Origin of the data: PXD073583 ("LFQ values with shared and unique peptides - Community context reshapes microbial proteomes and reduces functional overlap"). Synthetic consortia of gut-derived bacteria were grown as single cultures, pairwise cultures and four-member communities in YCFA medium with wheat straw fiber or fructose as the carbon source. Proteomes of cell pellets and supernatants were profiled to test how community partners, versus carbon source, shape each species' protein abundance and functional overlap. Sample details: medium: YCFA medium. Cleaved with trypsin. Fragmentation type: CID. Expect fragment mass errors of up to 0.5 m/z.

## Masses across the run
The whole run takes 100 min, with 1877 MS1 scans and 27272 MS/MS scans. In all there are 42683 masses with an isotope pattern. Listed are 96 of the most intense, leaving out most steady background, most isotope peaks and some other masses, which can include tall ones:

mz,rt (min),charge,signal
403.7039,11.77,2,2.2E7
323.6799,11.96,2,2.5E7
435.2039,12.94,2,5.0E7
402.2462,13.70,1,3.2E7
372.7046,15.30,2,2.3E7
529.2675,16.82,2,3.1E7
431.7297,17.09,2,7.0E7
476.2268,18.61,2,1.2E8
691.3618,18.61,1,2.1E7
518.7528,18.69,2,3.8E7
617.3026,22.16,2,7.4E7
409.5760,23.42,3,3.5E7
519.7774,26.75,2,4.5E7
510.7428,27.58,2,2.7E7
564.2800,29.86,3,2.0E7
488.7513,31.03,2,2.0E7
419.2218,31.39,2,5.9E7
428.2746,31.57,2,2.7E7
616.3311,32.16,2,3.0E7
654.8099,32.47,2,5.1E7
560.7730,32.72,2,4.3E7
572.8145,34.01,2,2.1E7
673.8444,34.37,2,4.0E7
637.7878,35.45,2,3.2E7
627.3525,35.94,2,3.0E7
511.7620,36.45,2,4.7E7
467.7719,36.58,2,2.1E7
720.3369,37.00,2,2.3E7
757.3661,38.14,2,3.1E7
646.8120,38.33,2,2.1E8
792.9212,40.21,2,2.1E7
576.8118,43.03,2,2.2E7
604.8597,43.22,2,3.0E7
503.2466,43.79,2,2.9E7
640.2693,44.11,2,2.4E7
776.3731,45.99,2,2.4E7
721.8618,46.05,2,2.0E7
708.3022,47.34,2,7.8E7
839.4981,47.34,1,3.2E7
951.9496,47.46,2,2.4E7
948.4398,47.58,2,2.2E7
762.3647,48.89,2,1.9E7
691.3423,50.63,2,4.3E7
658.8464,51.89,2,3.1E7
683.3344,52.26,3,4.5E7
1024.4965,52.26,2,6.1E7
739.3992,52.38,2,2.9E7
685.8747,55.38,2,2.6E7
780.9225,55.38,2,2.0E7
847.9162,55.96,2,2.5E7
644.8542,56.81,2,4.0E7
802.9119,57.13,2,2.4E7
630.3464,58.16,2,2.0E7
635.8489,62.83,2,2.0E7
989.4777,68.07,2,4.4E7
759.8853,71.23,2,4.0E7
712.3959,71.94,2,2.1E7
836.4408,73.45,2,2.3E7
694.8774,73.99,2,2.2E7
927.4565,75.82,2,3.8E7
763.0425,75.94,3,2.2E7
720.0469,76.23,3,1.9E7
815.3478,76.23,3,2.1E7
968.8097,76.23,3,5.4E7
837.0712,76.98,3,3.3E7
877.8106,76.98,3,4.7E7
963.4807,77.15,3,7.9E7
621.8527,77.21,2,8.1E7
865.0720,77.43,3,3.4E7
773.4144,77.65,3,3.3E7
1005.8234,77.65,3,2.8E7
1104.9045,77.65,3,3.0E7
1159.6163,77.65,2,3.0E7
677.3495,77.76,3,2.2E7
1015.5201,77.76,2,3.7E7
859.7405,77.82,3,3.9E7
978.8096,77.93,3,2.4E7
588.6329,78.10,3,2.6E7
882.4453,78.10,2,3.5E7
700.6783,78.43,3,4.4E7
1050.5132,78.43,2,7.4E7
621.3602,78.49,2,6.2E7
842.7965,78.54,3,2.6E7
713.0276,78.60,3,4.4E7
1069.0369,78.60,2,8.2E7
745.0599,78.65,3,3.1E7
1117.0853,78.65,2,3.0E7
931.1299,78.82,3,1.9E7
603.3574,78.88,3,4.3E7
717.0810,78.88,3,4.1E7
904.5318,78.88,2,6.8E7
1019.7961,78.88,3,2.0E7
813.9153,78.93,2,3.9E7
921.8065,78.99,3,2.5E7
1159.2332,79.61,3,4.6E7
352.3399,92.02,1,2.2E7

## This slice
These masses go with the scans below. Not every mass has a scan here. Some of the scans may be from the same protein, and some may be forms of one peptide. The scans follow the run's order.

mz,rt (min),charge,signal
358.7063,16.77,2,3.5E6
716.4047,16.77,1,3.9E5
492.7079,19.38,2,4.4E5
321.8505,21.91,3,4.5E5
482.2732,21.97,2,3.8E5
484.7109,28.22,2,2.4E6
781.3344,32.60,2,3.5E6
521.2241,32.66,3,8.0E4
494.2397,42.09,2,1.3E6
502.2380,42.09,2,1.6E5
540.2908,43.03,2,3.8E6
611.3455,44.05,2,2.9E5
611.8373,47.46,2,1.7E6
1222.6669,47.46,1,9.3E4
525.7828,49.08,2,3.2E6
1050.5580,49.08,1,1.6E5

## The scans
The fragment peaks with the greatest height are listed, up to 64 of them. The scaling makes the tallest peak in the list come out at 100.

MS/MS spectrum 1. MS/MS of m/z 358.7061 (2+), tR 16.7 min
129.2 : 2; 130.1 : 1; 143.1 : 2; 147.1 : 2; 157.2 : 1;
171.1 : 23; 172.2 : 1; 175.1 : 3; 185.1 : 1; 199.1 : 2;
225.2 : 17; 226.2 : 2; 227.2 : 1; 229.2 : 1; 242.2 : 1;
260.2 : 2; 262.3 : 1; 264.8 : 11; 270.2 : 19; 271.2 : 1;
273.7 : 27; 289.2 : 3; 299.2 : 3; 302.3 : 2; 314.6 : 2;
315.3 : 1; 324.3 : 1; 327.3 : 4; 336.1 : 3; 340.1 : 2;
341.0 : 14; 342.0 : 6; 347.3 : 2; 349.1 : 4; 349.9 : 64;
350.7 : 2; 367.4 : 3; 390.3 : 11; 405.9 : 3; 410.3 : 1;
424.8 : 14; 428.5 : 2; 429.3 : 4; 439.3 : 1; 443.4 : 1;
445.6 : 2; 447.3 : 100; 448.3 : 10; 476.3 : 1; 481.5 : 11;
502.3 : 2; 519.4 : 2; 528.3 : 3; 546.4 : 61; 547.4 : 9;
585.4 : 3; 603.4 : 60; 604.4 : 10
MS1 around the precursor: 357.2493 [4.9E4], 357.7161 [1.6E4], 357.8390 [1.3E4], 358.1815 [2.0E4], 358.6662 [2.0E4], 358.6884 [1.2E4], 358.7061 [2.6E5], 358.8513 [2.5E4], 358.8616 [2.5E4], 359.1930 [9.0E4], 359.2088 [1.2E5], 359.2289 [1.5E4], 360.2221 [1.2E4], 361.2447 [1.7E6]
Proposed peptide: IGVGTNR
How sure: 0.99
Source protein: Phosphoglucomutase (SAMN02745229_01555, A0A1M5YL40, Butyrivibrio fibrisolvens)
Fragment ions:
129.2 : 2 unassigned; 130.1 : 1 unassigned; 143.1 : 2 a2; 147.1 : 2 unassigned; 157.2 : 1 unassigned;
171.1 : 23 b2; 172.2 : 1 unassigned; 175.1 : 3 y1; 185.1 : 1 unassigned; 199.1 : 2 unassigned;
225.2 : 17 unassigned; 226.2 : 2 unassigned; 227.2 : 1 unassigned; 229.2 : 1 unassigned; 242.2 : 1 unassigned;
260.2 : 2 unassigned; 262.3 : 1 unassigned; 264.8 : 11 y5-H2O++; 270.2 : 19 b3; 271.2 : 1 unassigned;
273.7 : 27 y5++; 289.2 : 3 y2; 299.2 : 3 a4; 302.3 : 2 unassigned; 314.6 : 2 unassigned;
315.3 : 1 unassigned; 324.3 : 1 unassigned; 327.3 : 4 b4; 336.1 : 3 unassigned; 340.1 : 2 unassigned;
341.0 : 14 unassigned; 342.0 : 6 unassigned; 347.3 : 2 unassigned; 349.1 : 4 unassigned; 349.9 : 64 precursor-H2O++;
350.7 : 2 unassigned; 367.4 : 3 unassigned; 390.3 : 11 y3; 405.9 : 3 unassigned; 410.3 : 1 unassigned;
424.8 : 14 unassigned; 428.5 : 2 unassigned; 429.3 : 4 y4-H2O; 439.3 : 1 unassigned; 443.4 : 1 unassigned;
445.6 : 2 unassigned; 447.3 : 100 y4; 448.3 : 10 y4 iso1; 476.3 : 1 unassigned; 481.5 : 11 unassigned;
502.3 : 2 unassigned; 519.4 : 2 unassigned; 528.3 : 3 y5-H2O; 546.4 : 61 y5; 547.4 : 9 y5 iso1;
585.4 : 3 y6-H2O; 603.4 : 60 y6; 604.4 : 10 y6 iso1

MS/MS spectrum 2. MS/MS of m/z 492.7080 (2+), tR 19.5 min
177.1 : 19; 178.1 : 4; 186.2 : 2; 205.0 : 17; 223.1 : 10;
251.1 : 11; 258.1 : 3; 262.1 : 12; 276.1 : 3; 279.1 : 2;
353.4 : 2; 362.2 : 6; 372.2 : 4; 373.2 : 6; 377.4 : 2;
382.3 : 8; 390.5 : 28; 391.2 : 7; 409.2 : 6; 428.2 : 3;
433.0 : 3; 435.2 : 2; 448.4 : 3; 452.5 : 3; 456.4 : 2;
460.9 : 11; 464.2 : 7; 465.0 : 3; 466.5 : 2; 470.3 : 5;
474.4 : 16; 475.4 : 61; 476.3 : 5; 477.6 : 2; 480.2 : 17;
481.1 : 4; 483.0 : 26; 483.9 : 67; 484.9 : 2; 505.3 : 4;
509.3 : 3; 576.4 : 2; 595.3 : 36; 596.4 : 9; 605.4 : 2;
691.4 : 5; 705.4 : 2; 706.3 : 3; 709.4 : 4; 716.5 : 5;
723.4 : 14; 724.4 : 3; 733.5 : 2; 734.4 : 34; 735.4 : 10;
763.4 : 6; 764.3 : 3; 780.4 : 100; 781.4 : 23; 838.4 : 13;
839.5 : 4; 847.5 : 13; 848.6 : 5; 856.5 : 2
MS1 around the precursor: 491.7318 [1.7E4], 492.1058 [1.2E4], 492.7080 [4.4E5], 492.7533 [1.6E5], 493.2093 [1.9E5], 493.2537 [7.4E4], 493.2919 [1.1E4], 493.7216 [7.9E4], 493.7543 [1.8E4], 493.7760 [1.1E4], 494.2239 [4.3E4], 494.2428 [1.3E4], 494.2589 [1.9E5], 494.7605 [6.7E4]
Proposed peptide: GFGQDAM[+15.9949]DK
How sure: 0.99
Source protein: Phosphoglucomutase (SAMN02745229_01555, A0A1M5YL40, Butyrivibrio fibrisolvens)
Fragment ions:
177.1 : 19 a2; 178.1 : 4 unassigned; 186.2 : 2 unassigned; 205.0 : 17 b2; 223.1 : 10 unassigned;
251.1 : 11 unassigned; 258.1 : 3 unassigned; 262.1 : 12 b3 or y2; 276.1 : 3 unassigned; 279.1 : 2 unassigned;
353.4 : 2 unassigned; 362.2 : 6 unassigned; 372.2 : 4 b4-H2O; 373.2 : 6 b4-NH3; 377.4 : 2 unassigned;
382.3 : 8 unassigned; 390.5 : 28 unassigned; 391.2 : 7 unassigned; 409.2 : 6 y3; 428.2 : 3 unassigned;
433.0 : 3 unassigned; 435.2 : 2 unassigned; 448.4 : 3 unassigned; 452.5 : 3 unassigned; 456.4 : 2 unassigned;
460.9 : 11 unassigned; 464.2 : 7 unassigned; 465.0 : 3 unassigned; 466.5 : 2 unassigned; 470.3 : 5 unassigned;
474.4 : 16 unassigned; 475.4 : 61 unassigned; 476.3 : 5 unassigned; 477.6 : 2 unassigned; 480.2 : 17 y4;
481.1 : 4 y4 iso1; 483.0 : 26 unassigned; 483.9 : 67 precursor-H2O++; 484.9 : 2 unassigned; 505.3 : 4 b5;
509.3 : 3 unassigned; 576.4 : 2 b6; 595.3 : 36 y5; 596.4 : 9 y5 iso1; 605.4 : 2 unassigned;
691.4 : 5 unassigned; 705.4 : 2 unassigned; 706.3 : 3 unassigned; 709.4 : 4 unassigned; 716.5 : 5 unassigned;
723.4 : 14 y6 or b7; 724.4 : 3 unassigned; 733.5 : 2 unassigned; 734.4 : 34 unassigned; 735.4 : 10 unassigned;
763.4 : 6 y7-NH3; 764.3 : 3 y7-NH3 iso1; 780.4 : 100 y7; 781.4 : 23 y7 iso1; 838.4 : 13 b8;
839.5 : 4 b8 iso1; 847.5 : 13 unassigned; 848.6 : 5 unassigned; 856.5 : 2 unassigned

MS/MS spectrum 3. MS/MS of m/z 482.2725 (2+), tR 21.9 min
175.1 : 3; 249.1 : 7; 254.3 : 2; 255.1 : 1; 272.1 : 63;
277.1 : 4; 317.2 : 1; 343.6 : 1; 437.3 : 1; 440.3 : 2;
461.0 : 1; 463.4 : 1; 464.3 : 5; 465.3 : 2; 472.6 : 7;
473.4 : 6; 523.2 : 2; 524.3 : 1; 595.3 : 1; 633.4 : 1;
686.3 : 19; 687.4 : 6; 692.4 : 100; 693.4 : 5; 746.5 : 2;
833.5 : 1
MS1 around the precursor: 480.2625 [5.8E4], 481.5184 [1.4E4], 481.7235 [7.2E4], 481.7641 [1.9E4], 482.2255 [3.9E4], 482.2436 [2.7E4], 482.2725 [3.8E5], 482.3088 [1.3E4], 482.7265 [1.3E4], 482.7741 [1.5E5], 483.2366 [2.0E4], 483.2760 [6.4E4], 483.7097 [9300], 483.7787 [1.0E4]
Proposed peptide: GVVIAHDPR
How sure: 0.95
Source protein: Phosphoglucomutase (SAMN02745229_01555, A0A1M5YL40, Butyrivibrio fibrisolvens)
Fragment ions:
175.1 : 3 y1; 249.1 : 7 unassigned; 254.3 : 2 unassigned; 255.1 : 1 unassigned; 272.1 : 63 y2;
277.1 : 4 unassigned; 317.2 : 1 unassigned; 343.6 : 1 unassigned; 437.3 : 1 unassigned; 440.3 : 2 b5;
461.0 : 1 unassigned; 463.4 : 1 unassigned; 464.3 : 5 unassigned; 465.3 : 2 unassigned; 472.6 : 7 unassigned;
473.4 : 6 unassigned; 523.2 : 2 unassigned; 524.3 : 1 unassigned; 595.3 : 1 unassigned; 633.4 : 1 unassigned;
686.3 : 19 unassigned; 687.4 : 6 unassigned; 692.4 : 100 b7; 693.4 : 5 b7 iso1; 746.5 : 2 unassigned;
833.5 : 1 unassigned

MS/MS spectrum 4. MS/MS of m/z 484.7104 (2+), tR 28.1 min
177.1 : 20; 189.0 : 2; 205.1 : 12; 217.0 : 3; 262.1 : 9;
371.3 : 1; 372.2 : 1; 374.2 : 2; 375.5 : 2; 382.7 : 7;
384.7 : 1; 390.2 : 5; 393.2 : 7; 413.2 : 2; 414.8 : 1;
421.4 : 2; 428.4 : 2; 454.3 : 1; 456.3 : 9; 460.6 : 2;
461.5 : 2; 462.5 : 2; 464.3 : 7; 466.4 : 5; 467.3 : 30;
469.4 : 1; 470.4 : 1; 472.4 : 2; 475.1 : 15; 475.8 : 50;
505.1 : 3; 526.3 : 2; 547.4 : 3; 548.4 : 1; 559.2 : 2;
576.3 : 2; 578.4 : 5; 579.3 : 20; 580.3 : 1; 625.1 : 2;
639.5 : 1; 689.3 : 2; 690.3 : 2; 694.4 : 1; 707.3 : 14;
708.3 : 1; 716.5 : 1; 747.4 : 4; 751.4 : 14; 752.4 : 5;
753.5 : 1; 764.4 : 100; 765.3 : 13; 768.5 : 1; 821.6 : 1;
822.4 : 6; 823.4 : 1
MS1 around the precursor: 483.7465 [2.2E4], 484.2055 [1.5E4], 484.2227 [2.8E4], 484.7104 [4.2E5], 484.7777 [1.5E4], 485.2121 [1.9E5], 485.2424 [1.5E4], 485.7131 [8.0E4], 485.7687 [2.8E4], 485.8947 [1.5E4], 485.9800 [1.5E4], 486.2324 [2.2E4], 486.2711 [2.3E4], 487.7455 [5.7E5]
Compared with scan 2, this peptide measures about 16.00 Da lighter. Shared peaks include that scan's b2, b5 and b6. Shifted by that mass: scan 2's b8 to 822.4, y3 to 393.2, y4 to 464.3, y5 to 579.3, y7 to 764.4.
Proposed peptide: GFGQDAMDK
How sure: 0.99
Source protein: Phosphoglucomutase (SAMN02745229_01555, A0A1M5YL40, Butyrivibrio fibrisolvens)
Fragment ions:
177.1 : 20 a2; 189.0 : 2 unassigned; 205.1 : 12 b2; 217.0 : 3 unassigned; 262.1 : 9 b3 or y2;
371.3 : 1 unassigned; 372.2 : 1 unassigned; 374.2 : 2 unassigned; 375.5 : 2 unassigned; 382.7 : 7 y7++;
384.7 : 1 unassigned; 390.2 : 5 b4; 393.2 : 7 y3; 413.2 : 2 unassigned; 414.8 : 1 unassigned;
421.4 : 2 unassigned; 428.4 : 2 unassigned; 454.3 : 1 unassigned; 456.3 : 9 y8++; 460.6 : 2 unassigned;
461.5 : 2 unassigned; 462.5 : 2 unassigned; 464.3 : 7 y4; 466.4 : 5 unassigned; 467.3 : 30 unassigned;
469.4 : 1 unassigned; 470.4 : 1 unassigned; 472.4 : 2 unassigned; 475.1 : 15 unassigned; 475.8 : 50 precursor-H2O++;
505.1 : 3 b5; 526.3 : 2 unassigned; 547.4 : 3 unassigned; 548.4 : 1 unassigned; 559.2 : 2 unassigned;
576.3 : 2 b6; 578.4 : 5 unassigned; 579.3 : 20 y5; 580.3 : 1 y5 iso1; 625.1 : 2 unassigned;
639.5 : 1 unassigned; 689.3 : 2 unassigned; 690.3 : 2 unassigned; 694.4 : 1 unassigned; 707.3 : 14 y6 or b7;
708.3 : 1 unassigned; 716.5 : 1 unassigned; 747.4 : 4 y7-NH3; 751.4 : 14 unassigned; 752.4 : 5 unassigned;
753.5 : 1 unassigned; 764.4 : 100 y7; 765.3 : 13 y7 iso1; 768.5 : 1 unassigned; 821.6 : 1 unassigned;
822.4 : 6 b8; 823.4 : 1 b8 iso1

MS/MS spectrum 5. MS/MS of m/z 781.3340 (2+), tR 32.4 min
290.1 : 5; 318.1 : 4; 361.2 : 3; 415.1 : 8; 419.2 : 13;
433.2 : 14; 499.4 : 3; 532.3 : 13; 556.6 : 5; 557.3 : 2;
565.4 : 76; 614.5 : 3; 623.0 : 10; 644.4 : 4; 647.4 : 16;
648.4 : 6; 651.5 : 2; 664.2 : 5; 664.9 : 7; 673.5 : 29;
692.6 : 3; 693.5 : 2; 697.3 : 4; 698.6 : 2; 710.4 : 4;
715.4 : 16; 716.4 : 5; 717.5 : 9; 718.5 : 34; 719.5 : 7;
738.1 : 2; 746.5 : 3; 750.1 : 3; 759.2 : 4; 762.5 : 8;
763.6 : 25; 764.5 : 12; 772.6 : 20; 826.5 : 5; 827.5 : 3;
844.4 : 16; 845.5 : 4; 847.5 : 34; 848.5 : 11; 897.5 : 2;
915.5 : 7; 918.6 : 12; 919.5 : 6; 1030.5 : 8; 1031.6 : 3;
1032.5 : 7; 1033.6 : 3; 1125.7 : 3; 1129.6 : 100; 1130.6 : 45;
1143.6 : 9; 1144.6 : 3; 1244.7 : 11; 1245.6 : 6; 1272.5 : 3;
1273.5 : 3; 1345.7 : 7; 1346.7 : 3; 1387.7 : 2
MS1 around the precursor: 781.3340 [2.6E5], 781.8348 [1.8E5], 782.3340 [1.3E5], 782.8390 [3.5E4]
Proposed peptide: SETDPNAEADIEDR
How sure: 0.99
Source protein: Phosphoglucomutase (SAMN02745229_01555, A0A1M5YL40, Butyrivibrio fibrisolvens)
Fragment ions:
290.1 : 5 unassigned; 318.1 : 4 unassigned; 361.2 : 3 unassigned; 415.1 : 8 b4-H2O or y7-H2O++; 419.2 : 13 y3;
433.2 : 14 b4; 499.4 : 3 unassigned; 532.3 : 13 y4; 556.6 : 5 unassigned; 557.3 : 2 unassigned;
565.4 : 76 y10++; 614.5 : 3 unassigned; 623.0 : 10 y11++; 644.4 : 4 b6; 647.4 : 16 y5;
648.4 : 6 y5 iso1; 651.5 : 2 unassigned; 664.2 : 5 unassigned; 664.9 : 7 unassigned; 673.5 : 29 y12++;
692.6 : 3 unassigned; 693.5 : 2 unassigned; 697.3 : 4 b7-H2O; 698.6 : 2 unassigned; 710.4 : 4 unassigned;
715.4 : 16 b7; 716.4 : 5 b7 iso1; 717.5 : 9 unassigned; 718.5 : 34 y6; 719.5 : 7 y6 iso1;
738.1 : 2 unassigned; 746.5 : 3 unassigned; 750.1 : 3 unassigned; 759.2 : 4 unassigned; 762.5 : 8 unassigned;
763.6 : 25 unassigned; 764.5 : 12 unassigned; 772.6 : 20 precursor-H2O++; 826.5 : 5 b8-H2O; 827.5 : 3 unassigned;
844.4 : 16 b8; 845.5 : 4 b8 iso1; 847.5 : 34 y7; 848.5 : 11 y7 iso1; 897.5 : 2 b9-H2O;
915.5 : 7 b9; 918.6 : 12 y8; 919.5 : 6 y8 iso1; 1030.5 : 8 b10; 1031.6 : 3 b10 iso1;
1032.5 : 7 y9; 1033.6 : 3 y9 iso1; 1125.7 : 3 unassigned; 1129.6 : 100 y10; 1130.6 : 45 y10 iso1;
1143.6 : 9 b11; 1144.6 : 3 b11 iso1; 1244.7 : 11 y11; 1245.6 : 6 y11 iso1; 1272.5 : 3 b12;
1273.5 : 3 b12 iso1; 1345.7 : 7 y12; 1346.7 : 3 y12 iso1; 1387.7 : 2 b13

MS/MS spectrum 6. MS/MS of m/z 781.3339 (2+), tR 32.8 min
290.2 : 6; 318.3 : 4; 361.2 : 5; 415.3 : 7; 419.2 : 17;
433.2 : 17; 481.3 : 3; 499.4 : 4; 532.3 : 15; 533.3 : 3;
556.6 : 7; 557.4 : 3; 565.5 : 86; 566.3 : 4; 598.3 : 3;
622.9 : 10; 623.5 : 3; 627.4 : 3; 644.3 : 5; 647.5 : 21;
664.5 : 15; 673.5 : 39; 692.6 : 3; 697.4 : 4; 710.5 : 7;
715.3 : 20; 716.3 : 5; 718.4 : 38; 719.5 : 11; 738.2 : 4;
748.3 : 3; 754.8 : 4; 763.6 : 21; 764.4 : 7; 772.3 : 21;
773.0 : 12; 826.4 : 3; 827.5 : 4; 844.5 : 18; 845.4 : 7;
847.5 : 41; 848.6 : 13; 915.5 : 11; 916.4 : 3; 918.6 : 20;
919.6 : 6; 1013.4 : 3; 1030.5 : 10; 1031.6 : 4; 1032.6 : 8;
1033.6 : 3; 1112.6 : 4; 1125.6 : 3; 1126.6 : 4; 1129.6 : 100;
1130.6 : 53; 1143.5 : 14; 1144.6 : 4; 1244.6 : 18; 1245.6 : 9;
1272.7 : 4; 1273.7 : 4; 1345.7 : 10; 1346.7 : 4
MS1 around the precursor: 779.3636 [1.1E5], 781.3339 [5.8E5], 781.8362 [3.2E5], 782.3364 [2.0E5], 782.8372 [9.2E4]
Same precursor as scan 5 and at about the same time. Shared peaks include that scan's y8, y9, y10, y10++, y11, y11++, y12 and y12++.
Proposed peptide: SETDPNAEADIEDR
How sure: 0.99
Source protein: Phosphoglucomutase (SAMN02745229_01555, A0A1M5YL40, Butyrivibrio fibrisolvens)
Fragment ions:
290.2 : 6 unassigned; 318.3 : 4 b3; 361.2 : 5 unassigned; 415.3 : 7 b4-H2O; 419.2 : 17 y3;
433.2 : 17 b4; 481.3 : 3 unassigned; 499.4 : 4 unassigned; 532.3 : 15 y4; 533.3 : 3 y4 iso1;
556.6 : 7 unassigned; 557.4 : 3 unassigned; 565.5 : 86 y10++; 566.3 : 4 unassigned; 598.3 : 3 unassigned;
622.9 : 10 y11++; 623.5 : 3 unassigned; 627.4 : 3 b6-NH3; 644.3 : 5 b6; 647.5 : 21 y5;
664.5 : 15 y12-H2O++; 673.5 : 39 y12++; 692.6 : 3 unassigned; 697.4 : 4 b7-H2O; 710.5 : 7 unassigned;
715.3 : 20 b7; 716.3 : 5 b7 iso1; 718.4 : 38 y6; 719.5 : 11 y6 iso1; 738.2 : 4 unassigned;
748.3 : 3 unassigned; 754.8 : 4 unassigned; 763.6 : 21 unassigned; 764.4 : 7 unassigned; 772.3 : 21 precursor-H2O++;
773.0 : 12 unassigned; 826.4 : 3 b8-H2O; 827.5 : 4 b8-NH3; 844.5 : 18 b8; 845.4 : 7 b8 iso1;
847.5 : 41 y7; 848.6 : 13 y7 iso1; 915.5 : 11 b9; 916.4 : 3 b9 iso1; 918.6 : 20 y8;
919.6 : 6 y8 iso1; 1013.4 : 3 b10-NH3; 1030.5 : 10 b10; 1031.6 : 4 b10 iso1; 1032.6 : 8 y9;
1033.6 : 3 y9 iso1; 1112.6 : 4 y10-NH3; 1125.6 : 3 b11-H2O; 1126.6 : 4 b11-NH3; 1129.6 : 100 y10;
1130.6 : 53 y10 iso1; 1143.5 : 14 b11; 1144.6 : 4 b11 iso1; 1244.6 : 18 y11; 1245.6 : 9 y11 iso1;
1272.7 : 4 b12; 1273.7 : 4 b12 iso1; 1345.7 : 10 y12; 1346.7 : 4 y12 iso1

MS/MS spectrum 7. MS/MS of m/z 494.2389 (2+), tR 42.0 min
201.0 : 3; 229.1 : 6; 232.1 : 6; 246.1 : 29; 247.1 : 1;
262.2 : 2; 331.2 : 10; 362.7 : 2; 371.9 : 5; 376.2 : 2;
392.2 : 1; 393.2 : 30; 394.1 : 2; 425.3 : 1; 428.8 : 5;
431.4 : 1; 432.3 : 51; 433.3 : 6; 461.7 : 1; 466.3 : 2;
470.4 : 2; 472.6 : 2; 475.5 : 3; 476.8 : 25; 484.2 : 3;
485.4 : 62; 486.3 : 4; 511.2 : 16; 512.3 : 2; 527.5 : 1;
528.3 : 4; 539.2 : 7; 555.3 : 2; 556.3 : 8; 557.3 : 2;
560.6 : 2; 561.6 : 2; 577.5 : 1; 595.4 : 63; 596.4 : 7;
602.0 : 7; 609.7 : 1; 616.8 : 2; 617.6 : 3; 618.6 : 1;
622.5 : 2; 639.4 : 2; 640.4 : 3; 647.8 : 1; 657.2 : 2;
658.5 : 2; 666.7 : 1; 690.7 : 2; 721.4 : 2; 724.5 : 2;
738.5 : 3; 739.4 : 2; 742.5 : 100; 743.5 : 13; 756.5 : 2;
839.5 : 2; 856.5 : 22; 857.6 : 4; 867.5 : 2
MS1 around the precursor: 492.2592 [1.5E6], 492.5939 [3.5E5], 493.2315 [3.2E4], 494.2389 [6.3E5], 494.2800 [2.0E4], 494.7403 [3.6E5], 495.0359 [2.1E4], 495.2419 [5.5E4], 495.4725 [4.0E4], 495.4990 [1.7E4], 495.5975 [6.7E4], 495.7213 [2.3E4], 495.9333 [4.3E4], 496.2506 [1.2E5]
Proposed peptide: MNFYTVGR
How sure: 0.99
Source protein: Phosphoglucomutase (SAMN02745229_01555, A0A1M5YL40, Butyrivibrio fibrisolvens)
Fragment ions:
201.0 : 3 unassigned; 229.1 : 6 b2-NH3; 232.1 : 6 y2; 246.1 : 29 b2; 247.1 : 1 unassigned;
262.2 : 2 unassigned; 331.2 : 10 y3; 362.7 : 2 unassigned; 371.9 : 5 y6++; 376.2 : 2 unassigned;
392.2 : 1 unassigned; 393.2 : 30 b3; 394.1 : 2 b3 iso1; 425.3 : 1 unassigned; 428.8 : 5 y7++;
431.4 : 1 unassigned; 432.3 : 51 y4; 433.3 : 6 y4 iso1; 461.7 : 1 unassigned; 466.3 : 2 unassigned;
470.4 : 2 unassigned; 472.6 : 2 unassigned; 475.5 : 3 unassigned; 476.8 : 25 unassigned; 484.2 : 3 unassigned;
485.4 : 62 precursor-H2O++; 486.3 : 4 unassigned; 511.2 : 16 unassigned; 512.3 : 2 unassigned; 527.5 : 1 unassigned;
528.3 : 4 a4; 539.2 : 7 b4-NH3; 555.3 : 2 unassigned; 556.3 : 8 b4; 557.3 : 2 b4 iso1;
560.6 : 2 unassigned; 561.6 : 2 unassigned; 577.5 : 1 unassigned; 595.4 : 63 y5; 596.4 : 7 y5 iso1;
602.0 : 7 unassigned; 609.7 : 1 unassigned; 616.8 : 2 unassigned; 617.6 : 3 unassigned; 618.6 : 1 unassigned;
622.5 : 2 unassigned; 639.4 : 2 unassigned; 640.4 : 3 b5-NH3; 647.8 : 1 unassigned; 657.2 : 2 unassigned;
658.5 : 2 unassigned; 666.7 : 1 unassigned; 690.7 : 2 unassigned; 721.4 : 2 unassigned; 724.5 : 2 y6-H2O;
738.5 : 3 b6-H2O; 739.4 : 2 unassigned; 742.5 : 100 y6; 743.5 : 13 y6 iso1; 756.5 : 2 b6;
839.5 : 2 y7-NH3; 856.5 : 22 y7; 857.6 : 4 y7 iso1; 867.5 : 2 unassigned

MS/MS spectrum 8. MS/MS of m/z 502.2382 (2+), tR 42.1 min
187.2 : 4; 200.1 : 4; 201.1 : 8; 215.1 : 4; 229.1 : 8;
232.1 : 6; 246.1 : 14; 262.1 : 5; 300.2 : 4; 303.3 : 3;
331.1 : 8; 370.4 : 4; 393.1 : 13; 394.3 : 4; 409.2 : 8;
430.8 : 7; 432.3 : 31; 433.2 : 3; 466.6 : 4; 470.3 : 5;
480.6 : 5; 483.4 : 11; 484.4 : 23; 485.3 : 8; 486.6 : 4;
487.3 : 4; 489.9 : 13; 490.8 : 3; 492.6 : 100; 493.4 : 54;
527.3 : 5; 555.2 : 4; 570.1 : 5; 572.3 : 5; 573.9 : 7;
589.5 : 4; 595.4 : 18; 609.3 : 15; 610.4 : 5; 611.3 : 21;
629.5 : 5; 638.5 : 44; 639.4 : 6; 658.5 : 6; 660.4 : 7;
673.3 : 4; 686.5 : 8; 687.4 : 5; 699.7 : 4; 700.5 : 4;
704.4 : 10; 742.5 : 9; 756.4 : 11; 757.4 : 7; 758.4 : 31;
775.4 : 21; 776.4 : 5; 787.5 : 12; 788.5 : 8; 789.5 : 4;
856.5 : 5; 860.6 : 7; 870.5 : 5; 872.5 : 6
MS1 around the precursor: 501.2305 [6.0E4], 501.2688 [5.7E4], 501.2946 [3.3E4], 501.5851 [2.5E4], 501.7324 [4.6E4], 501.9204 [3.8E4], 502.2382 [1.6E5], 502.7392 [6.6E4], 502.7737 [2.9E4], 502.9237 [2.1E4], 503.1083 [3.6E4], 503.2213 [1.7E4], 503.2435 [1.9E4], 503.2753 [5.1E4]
Compared with scan 7, the neutral mass is about 16.00 Da heavier. Recurring here: that scan's y2, y3, y4, y5, y6 and y7. Moved by the same mass: scan 7's b2 to 262.1, b3 to 409.2, b4 to 572.3.
Proposed peptide: M[+15.9949]NFYTVGR
How sure: 0.99
Source protein: Phosphoglucomutase (SAMN02745229_01555, A0A1M5YL40, Butyrivibrio fibrisolvens)
Fragment ions:
187.2 : 4 unassigned; 200.1 : 4 unassigned; 201.1 : 8 unassigned; 215.1 : 4 unassigned; 229.1 : 8 unassigned;
232.1 : 6 y2; 246.1 : 14 unassigned; 262.1 : 5 b2; 300.2 : 4 unassigned; 303.3 : 3 unassigned;
331.1 : 8 y3; 370.4 : 4 unassigned; 393.1 : 13 unassigned; 394.3 : 4 unassigned; 409.2 : 8 b3;
430.8 : 7 unassigned; 432.3 : 31 y4; 433.2 : 3 y4 iso1; 466.6 : 4 unassigned; 470.3 : 5 unassigned;
480.6 : 5 unassigned; 483.4 : 11 unassigned; 484.4 : 23 unassigned; 485.3 : 8 unassigned; 486.6 : 4 unassigned;
487.3 : 4 unassigned; 489.9 : 13 unassigned; 490.8 : 3 unassigned; 492.6 : 100 unassigned; 493.4 : 54 unassigned;
527.3 : 5 unassigned; 555.2 : 4 b4-NH3; 570.1 : 5 unassigned; 572.3 : 5 b4; 573.9 : 7 unassigned;
589.5 : 4 unassigned; 595.4 : 18 y5; 609.3 : 15 unassigned; 610.4 : 5 unassigned; 611.3 : 21 unassigned;
629.5 : 5 unassigned; 638.5 : 44 unassigned; 639.4 : 6 unassigned; 658.5 : 6 unassigned; 660.4 : 7 unassigned;
673.3 : 4 b5; 686.5 : 8 unassigned; 687.4 : 5 unassigned; 699.7 : 4 unassigned; 700.5 : 4 unassigned;
704.4 : 10 unassigned; 742.5 : 9 y6; 756.4 : 11 unassigned; 757.4 : 7 unassigned; 758.4 : 31 unassigned;
775.4 : 21 unassigned; 776.4 : 5 unassigned; 787.5 : 12 unassigned; 788.5 : 8 unassigned; 789.5 : 4 unassigned;
856.5 : 5 y7; 860.6 : 7 unassigned; 870.5 : 5 unassigned; 872.5 : 6 unassigned

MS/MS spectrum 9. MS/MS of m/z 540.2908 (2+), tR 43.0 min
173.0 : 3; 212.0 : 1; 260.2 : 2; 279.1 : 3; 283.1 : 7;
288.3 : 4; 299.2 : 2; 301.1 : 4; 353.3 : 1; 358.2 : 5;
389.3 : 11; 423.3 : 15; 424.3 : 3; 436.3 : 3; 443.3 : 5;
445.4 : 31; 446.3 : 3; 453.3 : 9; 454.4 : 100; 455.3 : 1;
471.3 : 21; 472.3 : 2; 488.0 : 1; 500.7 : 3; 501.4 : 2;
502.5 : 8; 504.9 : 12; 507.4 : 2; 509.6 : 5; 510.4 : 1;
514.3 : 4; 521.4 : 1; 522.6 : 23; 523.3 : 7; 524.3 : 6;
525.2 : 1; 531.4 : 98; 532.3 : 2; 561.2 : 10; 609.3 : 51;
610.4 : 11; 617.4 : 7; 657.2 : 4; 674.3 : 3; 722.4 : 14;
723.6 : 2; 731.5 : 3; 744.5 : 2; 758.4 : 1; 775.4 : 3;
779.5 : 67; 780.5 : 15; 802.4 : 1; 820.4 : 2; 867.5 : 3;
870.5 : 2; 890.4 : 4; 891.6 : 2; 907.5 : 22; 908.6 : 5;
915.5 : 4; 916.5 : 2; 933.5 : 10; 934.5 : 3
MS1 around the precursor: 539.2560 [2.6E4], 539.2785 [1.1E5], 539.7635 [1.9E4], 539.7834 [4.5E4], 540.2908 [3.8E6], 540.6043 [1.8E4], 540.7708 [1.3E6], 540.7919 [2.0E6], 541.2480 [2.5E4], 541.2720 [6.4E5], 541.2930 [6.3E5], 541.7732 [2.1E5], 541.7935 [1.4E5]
Proposed peptide: ATQGIADYIK
How sure: 0.99
Source protein: Phosphoglucomutase (SAMN02745229_01555, A0A1M5YL40, Butyrivibrio fibrisolvens)
Fragment ions:
173.0 : 3 b2; 212.0 : 1 unassigned; 260.2 : 2 y2; 279.1 : 3 unassigned; 283.1 : 7 unassigned;
288.3 : 4 unassigned; 299.2 : 2 unassigned; 301.1 : 4 b3; 353.3 : 1 unassigned; 358.2 : 5 b4;
389.3 : 11 unassigned; 423.3 : 15 y3; 424.3 : 3 y3 iso1; 436.3 : 3 unassigned; 443.3 : 5 unassigned;
445.4 : 31 y8-H2O++; 446.3 : 3 unassigned; 453.3 : 9 b5-H2O; 454.4 : 100 y8++; 455.3 : 1 unassigned;
471.3 : 21 b5; 472.3 : 2 b5 iso1; 488.0 : 1 unassigned; 500.7 : 3 unassigned; 501.4 : 2 unassigned;
502.5 : 8 unassigned; 504.9 : 12 y9++; 507.4 : 2 unassigned; 509.6 : 5 unassigned; 510.4 : 1 unassigned;
514.3 : 4 unassigned; 521.4 : 1 unassigned; 522.6 : 23 unassigned; 523.3 : 7 unassigned; 524.3 : 6 unassigned;
525.2 : 1 unassigned; 531.4 : 98 precursor-H2O++; 532.3 : 2 unassigned; 561.2 : 10 unassigned; 609.3 : 51 y5;
610.4 : 11 y5 iso1; 617.4 : 7 unassigned; 657.2 : 4 b7; 674.3 : 3 unassigned; 722.4 : 14 y6;
723.6 : 2 y6 iso1; 731.5 : 3 unassigned; 744.5 : 2 unassigned; 758.4 : 1 unassigned; 775.4 : 3 unassigned;
779.5 : 67 y7; 780.5 : 15 y7 iso1; 802.4 : 1 unassigned; 820.4 : 2 b8; 867.5 : 3 unassigned;
870.5 : 2 unassigned; 890.4 : 4 unassigned; 891.6 : 2 unassigned; 907.5 : 22 y8; 908.6 : 5 y8 iso1;
915.5 : 4 b9-H2O; 916.5 : 2 unassigned; 933.5 : 10 b9; 934.5 : 3 b9 iso1

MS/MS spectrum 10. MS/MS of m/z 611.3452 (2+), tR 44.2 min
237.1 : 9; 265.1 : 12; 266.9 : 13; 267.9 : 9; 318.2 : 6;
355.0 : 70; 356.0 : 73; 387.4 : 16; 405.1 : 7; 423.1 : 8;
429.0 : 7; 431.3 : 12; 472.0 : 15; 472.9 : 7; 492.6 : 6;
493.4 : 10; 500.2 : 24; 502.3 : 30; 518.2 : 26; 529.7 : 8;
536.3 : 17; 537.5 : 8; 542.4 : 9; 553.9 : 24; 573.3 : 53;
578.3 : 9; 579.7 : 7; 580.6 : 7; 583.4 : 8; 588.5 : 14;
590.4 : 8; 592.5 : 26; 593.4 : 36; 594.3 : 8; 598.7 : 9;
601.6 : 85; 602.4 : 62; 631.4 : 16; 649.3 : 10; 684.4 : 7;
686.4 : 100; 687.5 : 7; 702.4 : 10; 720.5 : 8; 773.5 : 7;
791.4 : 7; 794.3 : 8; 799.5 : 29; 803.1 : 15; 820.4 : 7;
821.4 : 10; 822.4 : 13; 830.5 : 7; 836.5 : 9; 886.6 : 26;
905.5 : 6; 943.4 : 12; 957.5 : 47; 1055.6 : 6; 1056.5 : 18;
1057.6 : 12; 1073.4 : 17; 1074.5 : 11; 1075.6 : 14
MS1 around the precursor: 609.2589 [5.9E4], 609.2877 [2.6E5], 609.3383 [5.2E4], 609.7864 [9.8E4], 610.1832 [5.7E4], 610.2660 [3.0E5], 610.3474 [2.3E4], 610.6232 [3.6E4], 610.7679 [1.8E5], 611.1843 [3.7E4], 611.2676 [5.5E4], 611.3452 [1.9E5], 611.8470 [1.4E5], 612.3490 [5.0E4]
Proposed peptide: YTASILAANGIK
How sure: 0.99
Source protein: Phosphoglucomutase (SAMN02745229_01555, A0A1M5YL40, Butyrivibrio fibrisolvens)
Fragment ions:
237.1 : 9 a2; 265.1 : 12 b2; 266.9 : 13 unassigned; 267.9 : 9 unassigned; 318.2 : 6 b3-H2O;
355.0 : 70 unassigned; 356.0 : 73 unassigned; 387.4 : 16 unassigned; 405.1 : 7 b4-H2O; 423.1 : 8 b4;
429.0 : 7 unassigned; 431.3 : 12 y4; 472.0 : 15 unassigned; 472.9 : 7 unassigned; 492.6 : 6 unassigned;
493.4 : 10 unassigned; 500.2 : 24 unassigned; 502.3 : 30 y5; 518.2 : 26 b5-H2O; 529.7 : 8 unassigned;
536.3 : 17 b5; 537.5 : 8 b5 iso1; 542.4 : 9 unassigned; 553.9 : 24 unassigned; 573.3 : 53 y6;
578.3 : 9 unassigned; 579.7 : 7 unassigned; 580.6 : 7 unassigned; 583.4 : 8 unassigned; 588.5 : 14 unassigned;
590.4 : 8 unassigned; 592.5 : 26 unassigned; 593.4 : 36 unassigned; 594.3 : 8 unassigned; 598.7 : 9 unassigned;
601.6 : 85 unassigned; 602.4 : 62 unassigned; 631.4 : 16 b6-H2O; 649.3 : 10 b6; 684.4 : 7 unassigned;
686.4 : 100 y7; 687.5 : 7 y7 iso1; 702.4 : 10 b7-H2O; 720.5 : 8 b7; 773.5 : 7 b8-H2O;
791.4 : 7 b8; 794.3 : 8 unassigned; 799.5 : 29 y8; 803.1 : 15 unassigned; 820.4 : 7 unassigned;
821.4 : 10 unassigned; 822.4 : 13 unassigned; 830.5 : 7 unassigned; 836.5 : 9 unassigned; 886.6 : 26 y9;
905.5 : 6 b9; 943.4 : 12 unassigned; 957.5 : 47 y10; 1055.6 : 6 unassigned; 1056.5 : 18 unassigned;
1057.6 : 12 unassigned; 1073.4 : 17 unassigned; 1074.5 : 11 unassigned; 1075.6 : 14 b11

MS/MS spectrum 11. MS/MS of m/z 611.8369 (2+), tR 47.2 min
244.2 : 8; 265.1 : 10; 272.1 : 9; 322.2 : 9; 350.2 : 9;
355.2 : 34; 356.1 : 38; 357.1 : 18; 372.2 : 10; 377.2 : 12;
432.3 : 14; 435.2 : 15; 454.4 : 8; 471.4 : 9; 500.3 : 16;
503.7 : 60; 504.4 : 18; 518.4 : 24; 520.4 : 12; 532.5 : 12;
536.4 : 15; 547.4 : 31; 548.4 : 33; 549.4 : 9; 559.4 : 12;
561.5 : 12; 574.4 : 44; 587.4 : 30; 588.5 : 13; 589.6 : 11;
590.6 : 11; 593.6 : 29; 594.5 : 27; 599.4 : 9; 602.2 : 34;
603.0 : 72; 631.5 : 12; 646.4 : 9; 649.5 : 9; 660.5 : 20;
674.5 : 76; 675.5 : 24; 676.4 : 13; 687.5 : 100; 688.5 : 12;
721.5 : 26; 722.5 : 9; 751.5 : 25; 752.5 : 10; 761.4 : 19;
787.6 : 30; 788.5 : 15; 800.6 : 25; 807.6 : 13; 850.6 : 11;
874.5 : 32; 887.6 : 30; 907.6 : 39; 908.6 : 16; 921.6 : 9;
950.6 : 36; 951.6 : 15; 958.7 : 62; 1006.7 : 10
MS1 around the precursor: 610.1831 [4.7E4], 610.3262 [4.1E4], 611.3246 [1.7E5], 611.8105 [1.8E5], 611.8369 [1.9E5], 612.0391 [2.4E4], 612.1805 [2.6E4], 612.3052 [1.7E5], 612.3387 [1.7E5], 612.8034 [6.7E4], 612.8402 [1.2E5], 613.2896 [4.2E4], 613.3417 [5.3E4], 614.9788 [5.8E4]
Relative to scan 10, this peptide measures about 0.98 Da heavier. Shared peaks include scan 10's b2, b5 and b6.
Proposed peptide: YTASILAAN[+0.9840]GIK
How sure: 0.95
Source protein: Phosphoglucomutase (SAMN02745229_01555, A0A1M5YL40, Butyrivibrio fibrisolvens)
Fragment ions:
244.2 : 8 unassigned; 265.1 : 10 b2; 272.1 : 9 unassigned; 322.2 : 9 unassigned; 350.2 : 9 unassigned;
355.2 : 34 unassigned; 356.1 : 38 unassigned; 357.1 : 18 unassigned; 372.2 : 10 unassigned; 377.2 : 12 unassigned;
432.3 : 14 y4; 435.2 : 15 unassigned; 454.4 : 8 unassigned; 471.4 : 9 unassigned; 500.3 : 16 unassigned;
503.7 : 60 unassigned; 504.4 : 18 unassigned; 518.4 : 24 b5-H2O; 520.4 : 12 unassigned; 532.5 : 12 unassigned;
536.4 : 15 b5; 547.4 : 31 unassigned; 548.4 : 33 unassigned; 549.4 : 9 unassigned; 559.4 : 12 unassigned;
561.5 : 12 unassigned; 574.4 : 44 y6; 587.4 : 30 unassigned; 588.5 : 13 unassigned; 589.6 : 11 unassigned;
590.6 : 11 unassigned; 593.6 : 29 unassigned; 594.5 : 27 unassigned; 599.4 : 9 unassigned; 602.2 : 34 unassigned;
603.0 : 72 precursor-H2O++; 631.5 : 12 b6-H2O; 646.4 : 9 unassigned; 649.5 : 9 b6; 660.5 : 20 unassigned;
674.5 : 76 unassigned; 675.5 : 24 unassigned; 676.4 : 13 unassigned; 687.5 : 100 y7; 688.5 : 12 y7 iso1;
721.5 : 26 unassigned; 722.5 : 9 unassigned; 751.5 : 25 unassigned; 752.5 : 10 unassigned; 761.4 : 19 unassigned;
787.6 : 30 unassigned; 788.5 : 15 unassigned; 800.6 : 25 y8; 807.6 : 13 unassigned; 850.6 : 11 unassigned;
874.5 : 32 unassigned; 887.6 : 30 y9; 907.6 : 39 unassigned; 908.6 : 16 unassigned; 921.6 : 9 unassigned;
950.6 : 36 unassigned; 951.6 : 15 unassigned; 958.7 : 62 y10; 1006.7 : 10 unassigned

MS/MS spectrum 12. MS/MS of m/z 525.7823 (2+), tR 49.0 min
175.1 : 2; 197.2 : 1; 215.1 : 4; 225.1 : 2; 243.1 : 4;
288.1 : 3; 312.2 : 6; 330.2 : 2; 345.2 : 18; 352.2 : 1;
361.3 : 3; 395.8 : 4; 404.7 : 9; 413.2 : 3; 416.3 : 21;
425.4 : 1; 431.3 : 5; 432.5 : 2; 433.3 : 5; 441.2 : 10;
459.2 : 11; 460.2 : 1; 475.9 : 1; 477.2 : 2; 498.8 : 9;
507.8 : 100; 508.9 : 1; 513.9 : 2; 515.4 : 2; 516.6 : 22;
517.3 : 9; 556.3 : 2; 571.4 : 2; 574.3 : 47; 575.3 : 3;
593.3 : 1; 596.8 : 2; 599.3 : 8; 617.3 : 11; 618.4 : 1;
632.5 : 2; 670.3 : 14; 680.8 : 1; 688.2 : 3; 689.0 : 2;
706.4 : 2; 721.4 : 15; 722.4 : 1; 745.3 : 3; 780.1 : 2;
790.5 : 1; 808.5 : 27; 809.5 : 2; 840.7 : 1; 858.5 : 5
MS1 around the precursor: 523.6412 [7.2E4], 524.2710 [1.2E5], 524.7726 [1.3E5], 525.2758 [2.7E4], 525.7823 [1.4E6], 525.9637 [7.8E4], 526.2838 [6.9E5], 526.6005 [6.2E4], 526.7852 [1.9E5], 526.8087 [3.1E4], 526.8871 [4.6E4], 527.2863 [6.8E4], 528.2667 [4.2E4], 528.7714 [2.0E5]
Proposed peptide: ELSFGTAGLR
How sure: 0.99
Source protein: Phosphoglucomutase (SAMN02745229_01555, A0A1M5YL40, Butyrivibrio fibrisolvens)
Fragment ions:
175.1 : 2 y1; 197.2 : 1 unassigned; 215.1 : 4 a2; 225.1 : 2 b2-H2O; 243.1 : 4 b2;
288.1 : 3 y2; 312.2 : 6 b3-H2O; 330.2 : 2 b3; 345.2 : 18 y3; 352.2 : 1 unassigned;
361.3 : 3 y7++; 395.8 : 4 y8-H2O++; 404.7 : 9 y8++; 413.2 : 3 unassigned; 416.3 : 21 y4;
425.4 : 1 unassigned; 431.3 : 5 unassigned; 432.5 : 2 unassigned; 433.3 : 5 unassigned; 441.2 : 10 unassigned;
459.2 : 11 b4-H2O; 460.2 : 1 b4-H2O iso1; 475.9 : 1 unassigned; 477.2 : 2 unassigned; 498.8 : 9 unassigned;
507.8 : 100 unassigned; 508.9 : 1 unassigned; 513.9 : 2 unassigned; 515.4 : 2 unassigned; 516.6 : 22 precursor-H2O++;
517.3 : 9 y5; 556.3 : 2 y6-H2O; 571.4 : 2 unassigned; 574.3 : 47 y6; 575.3 : 3 y6 iso1;
593.3 : 1 unassigned; 596.8 : 2 unassigned; 599.3 : 8 unassigned; 617.3 : 11 b6-H2O; 618.4 : 1 b6-H2O iso1;
632.5 : 2 unassigned; 670.3 : 14 unassigned; 680.8 : 1 unassigned; 688.2 : 3 unassigned; 689.0 : 2 unassigned;
706.4 : 2 unassigned; 721.4 : 15 y7; 722.4 : 1 y7 iso1; 745.3 : 3 b8-H2O; 780.1 : 2 unassigned;
790.5 : 1 unassigned; 808.5 : 27 y8; 809.5 : 2 y8 iso1; 840.7 : 1 unassigned; 858.5 : 5 b9-H2O

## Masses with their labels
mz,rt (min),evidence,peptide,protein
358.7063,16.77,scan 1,IGVGTNR,Phosphoglucomutase (A0A1M5YL40)
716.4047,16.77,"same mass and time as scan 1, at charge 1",IGVGTNR,Phosphoglucomutase (A0A1M5YL40)
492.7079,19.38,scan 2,GFGQDAM[+15.9949]DK,Phosphoglucomutase (A0A1M5YL40)
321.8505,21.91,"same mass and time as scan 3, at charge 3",GVVIAHDPR,Phosphoglucomutase (A0A1M5YL40)
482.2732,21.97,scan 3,GVVIAHDPR,Phosphoglucomutase (A0A1M5YL40)
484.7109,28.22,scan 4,GFGQDAMDK,Phosphoglucomutase (A0A1M5YL40)
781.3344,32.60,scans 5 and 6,SETDPNAEADIEDR,Phosphoglucomutase (A0A1M5YL40)
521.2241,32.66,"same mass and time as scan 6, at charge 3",SETDPNAEADIEDR,Phosphoglucomutase (A0A1M5YL40)
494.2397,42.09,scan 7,MNFYTVGR,Phosphoglucomutase (A0A1M5YL40)
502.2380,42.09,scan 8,M[+15.9949]NFYTVGR,Phosphoglucomutase (A0A1M5YL40)
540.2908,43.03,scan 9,ATQGIADYIK,Phosphoglucomutase (A0A1M5YL40)
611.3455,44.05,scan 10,YTASILAANGIK,Phosphoglucomutase (A0A1M5YL40)
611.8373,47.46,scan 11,YTASILAAN[+0.9840]GIK,Phosphoglucomutase (A0A1M5YL40)
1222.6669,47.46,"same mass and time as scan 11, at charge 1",YTASILAAN[+0.9840]GIK,Phosphoglucomutase (A0A1M5YL40)
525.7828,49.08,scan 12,ELSFGTAGLR,Phosphoglucomutase (A0A1M5YL40)
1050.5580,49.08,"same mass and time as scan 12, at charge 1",ELSFGTAGLR,Phosphoglucomutase (A0A1M5YL40)

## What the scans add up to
- Scans 1, 2, 3, 4, 5, 6, 7, 8, 9, 10, 11 and 12: 8 peptides of Phosphoglucomutase (SAMN02745229_01555, A0A1M5YL40, Butyrivibrio fibrisolvens). These scans cover residues 31-44, 48-57, 60-102 and 111-122 of its 586 residues.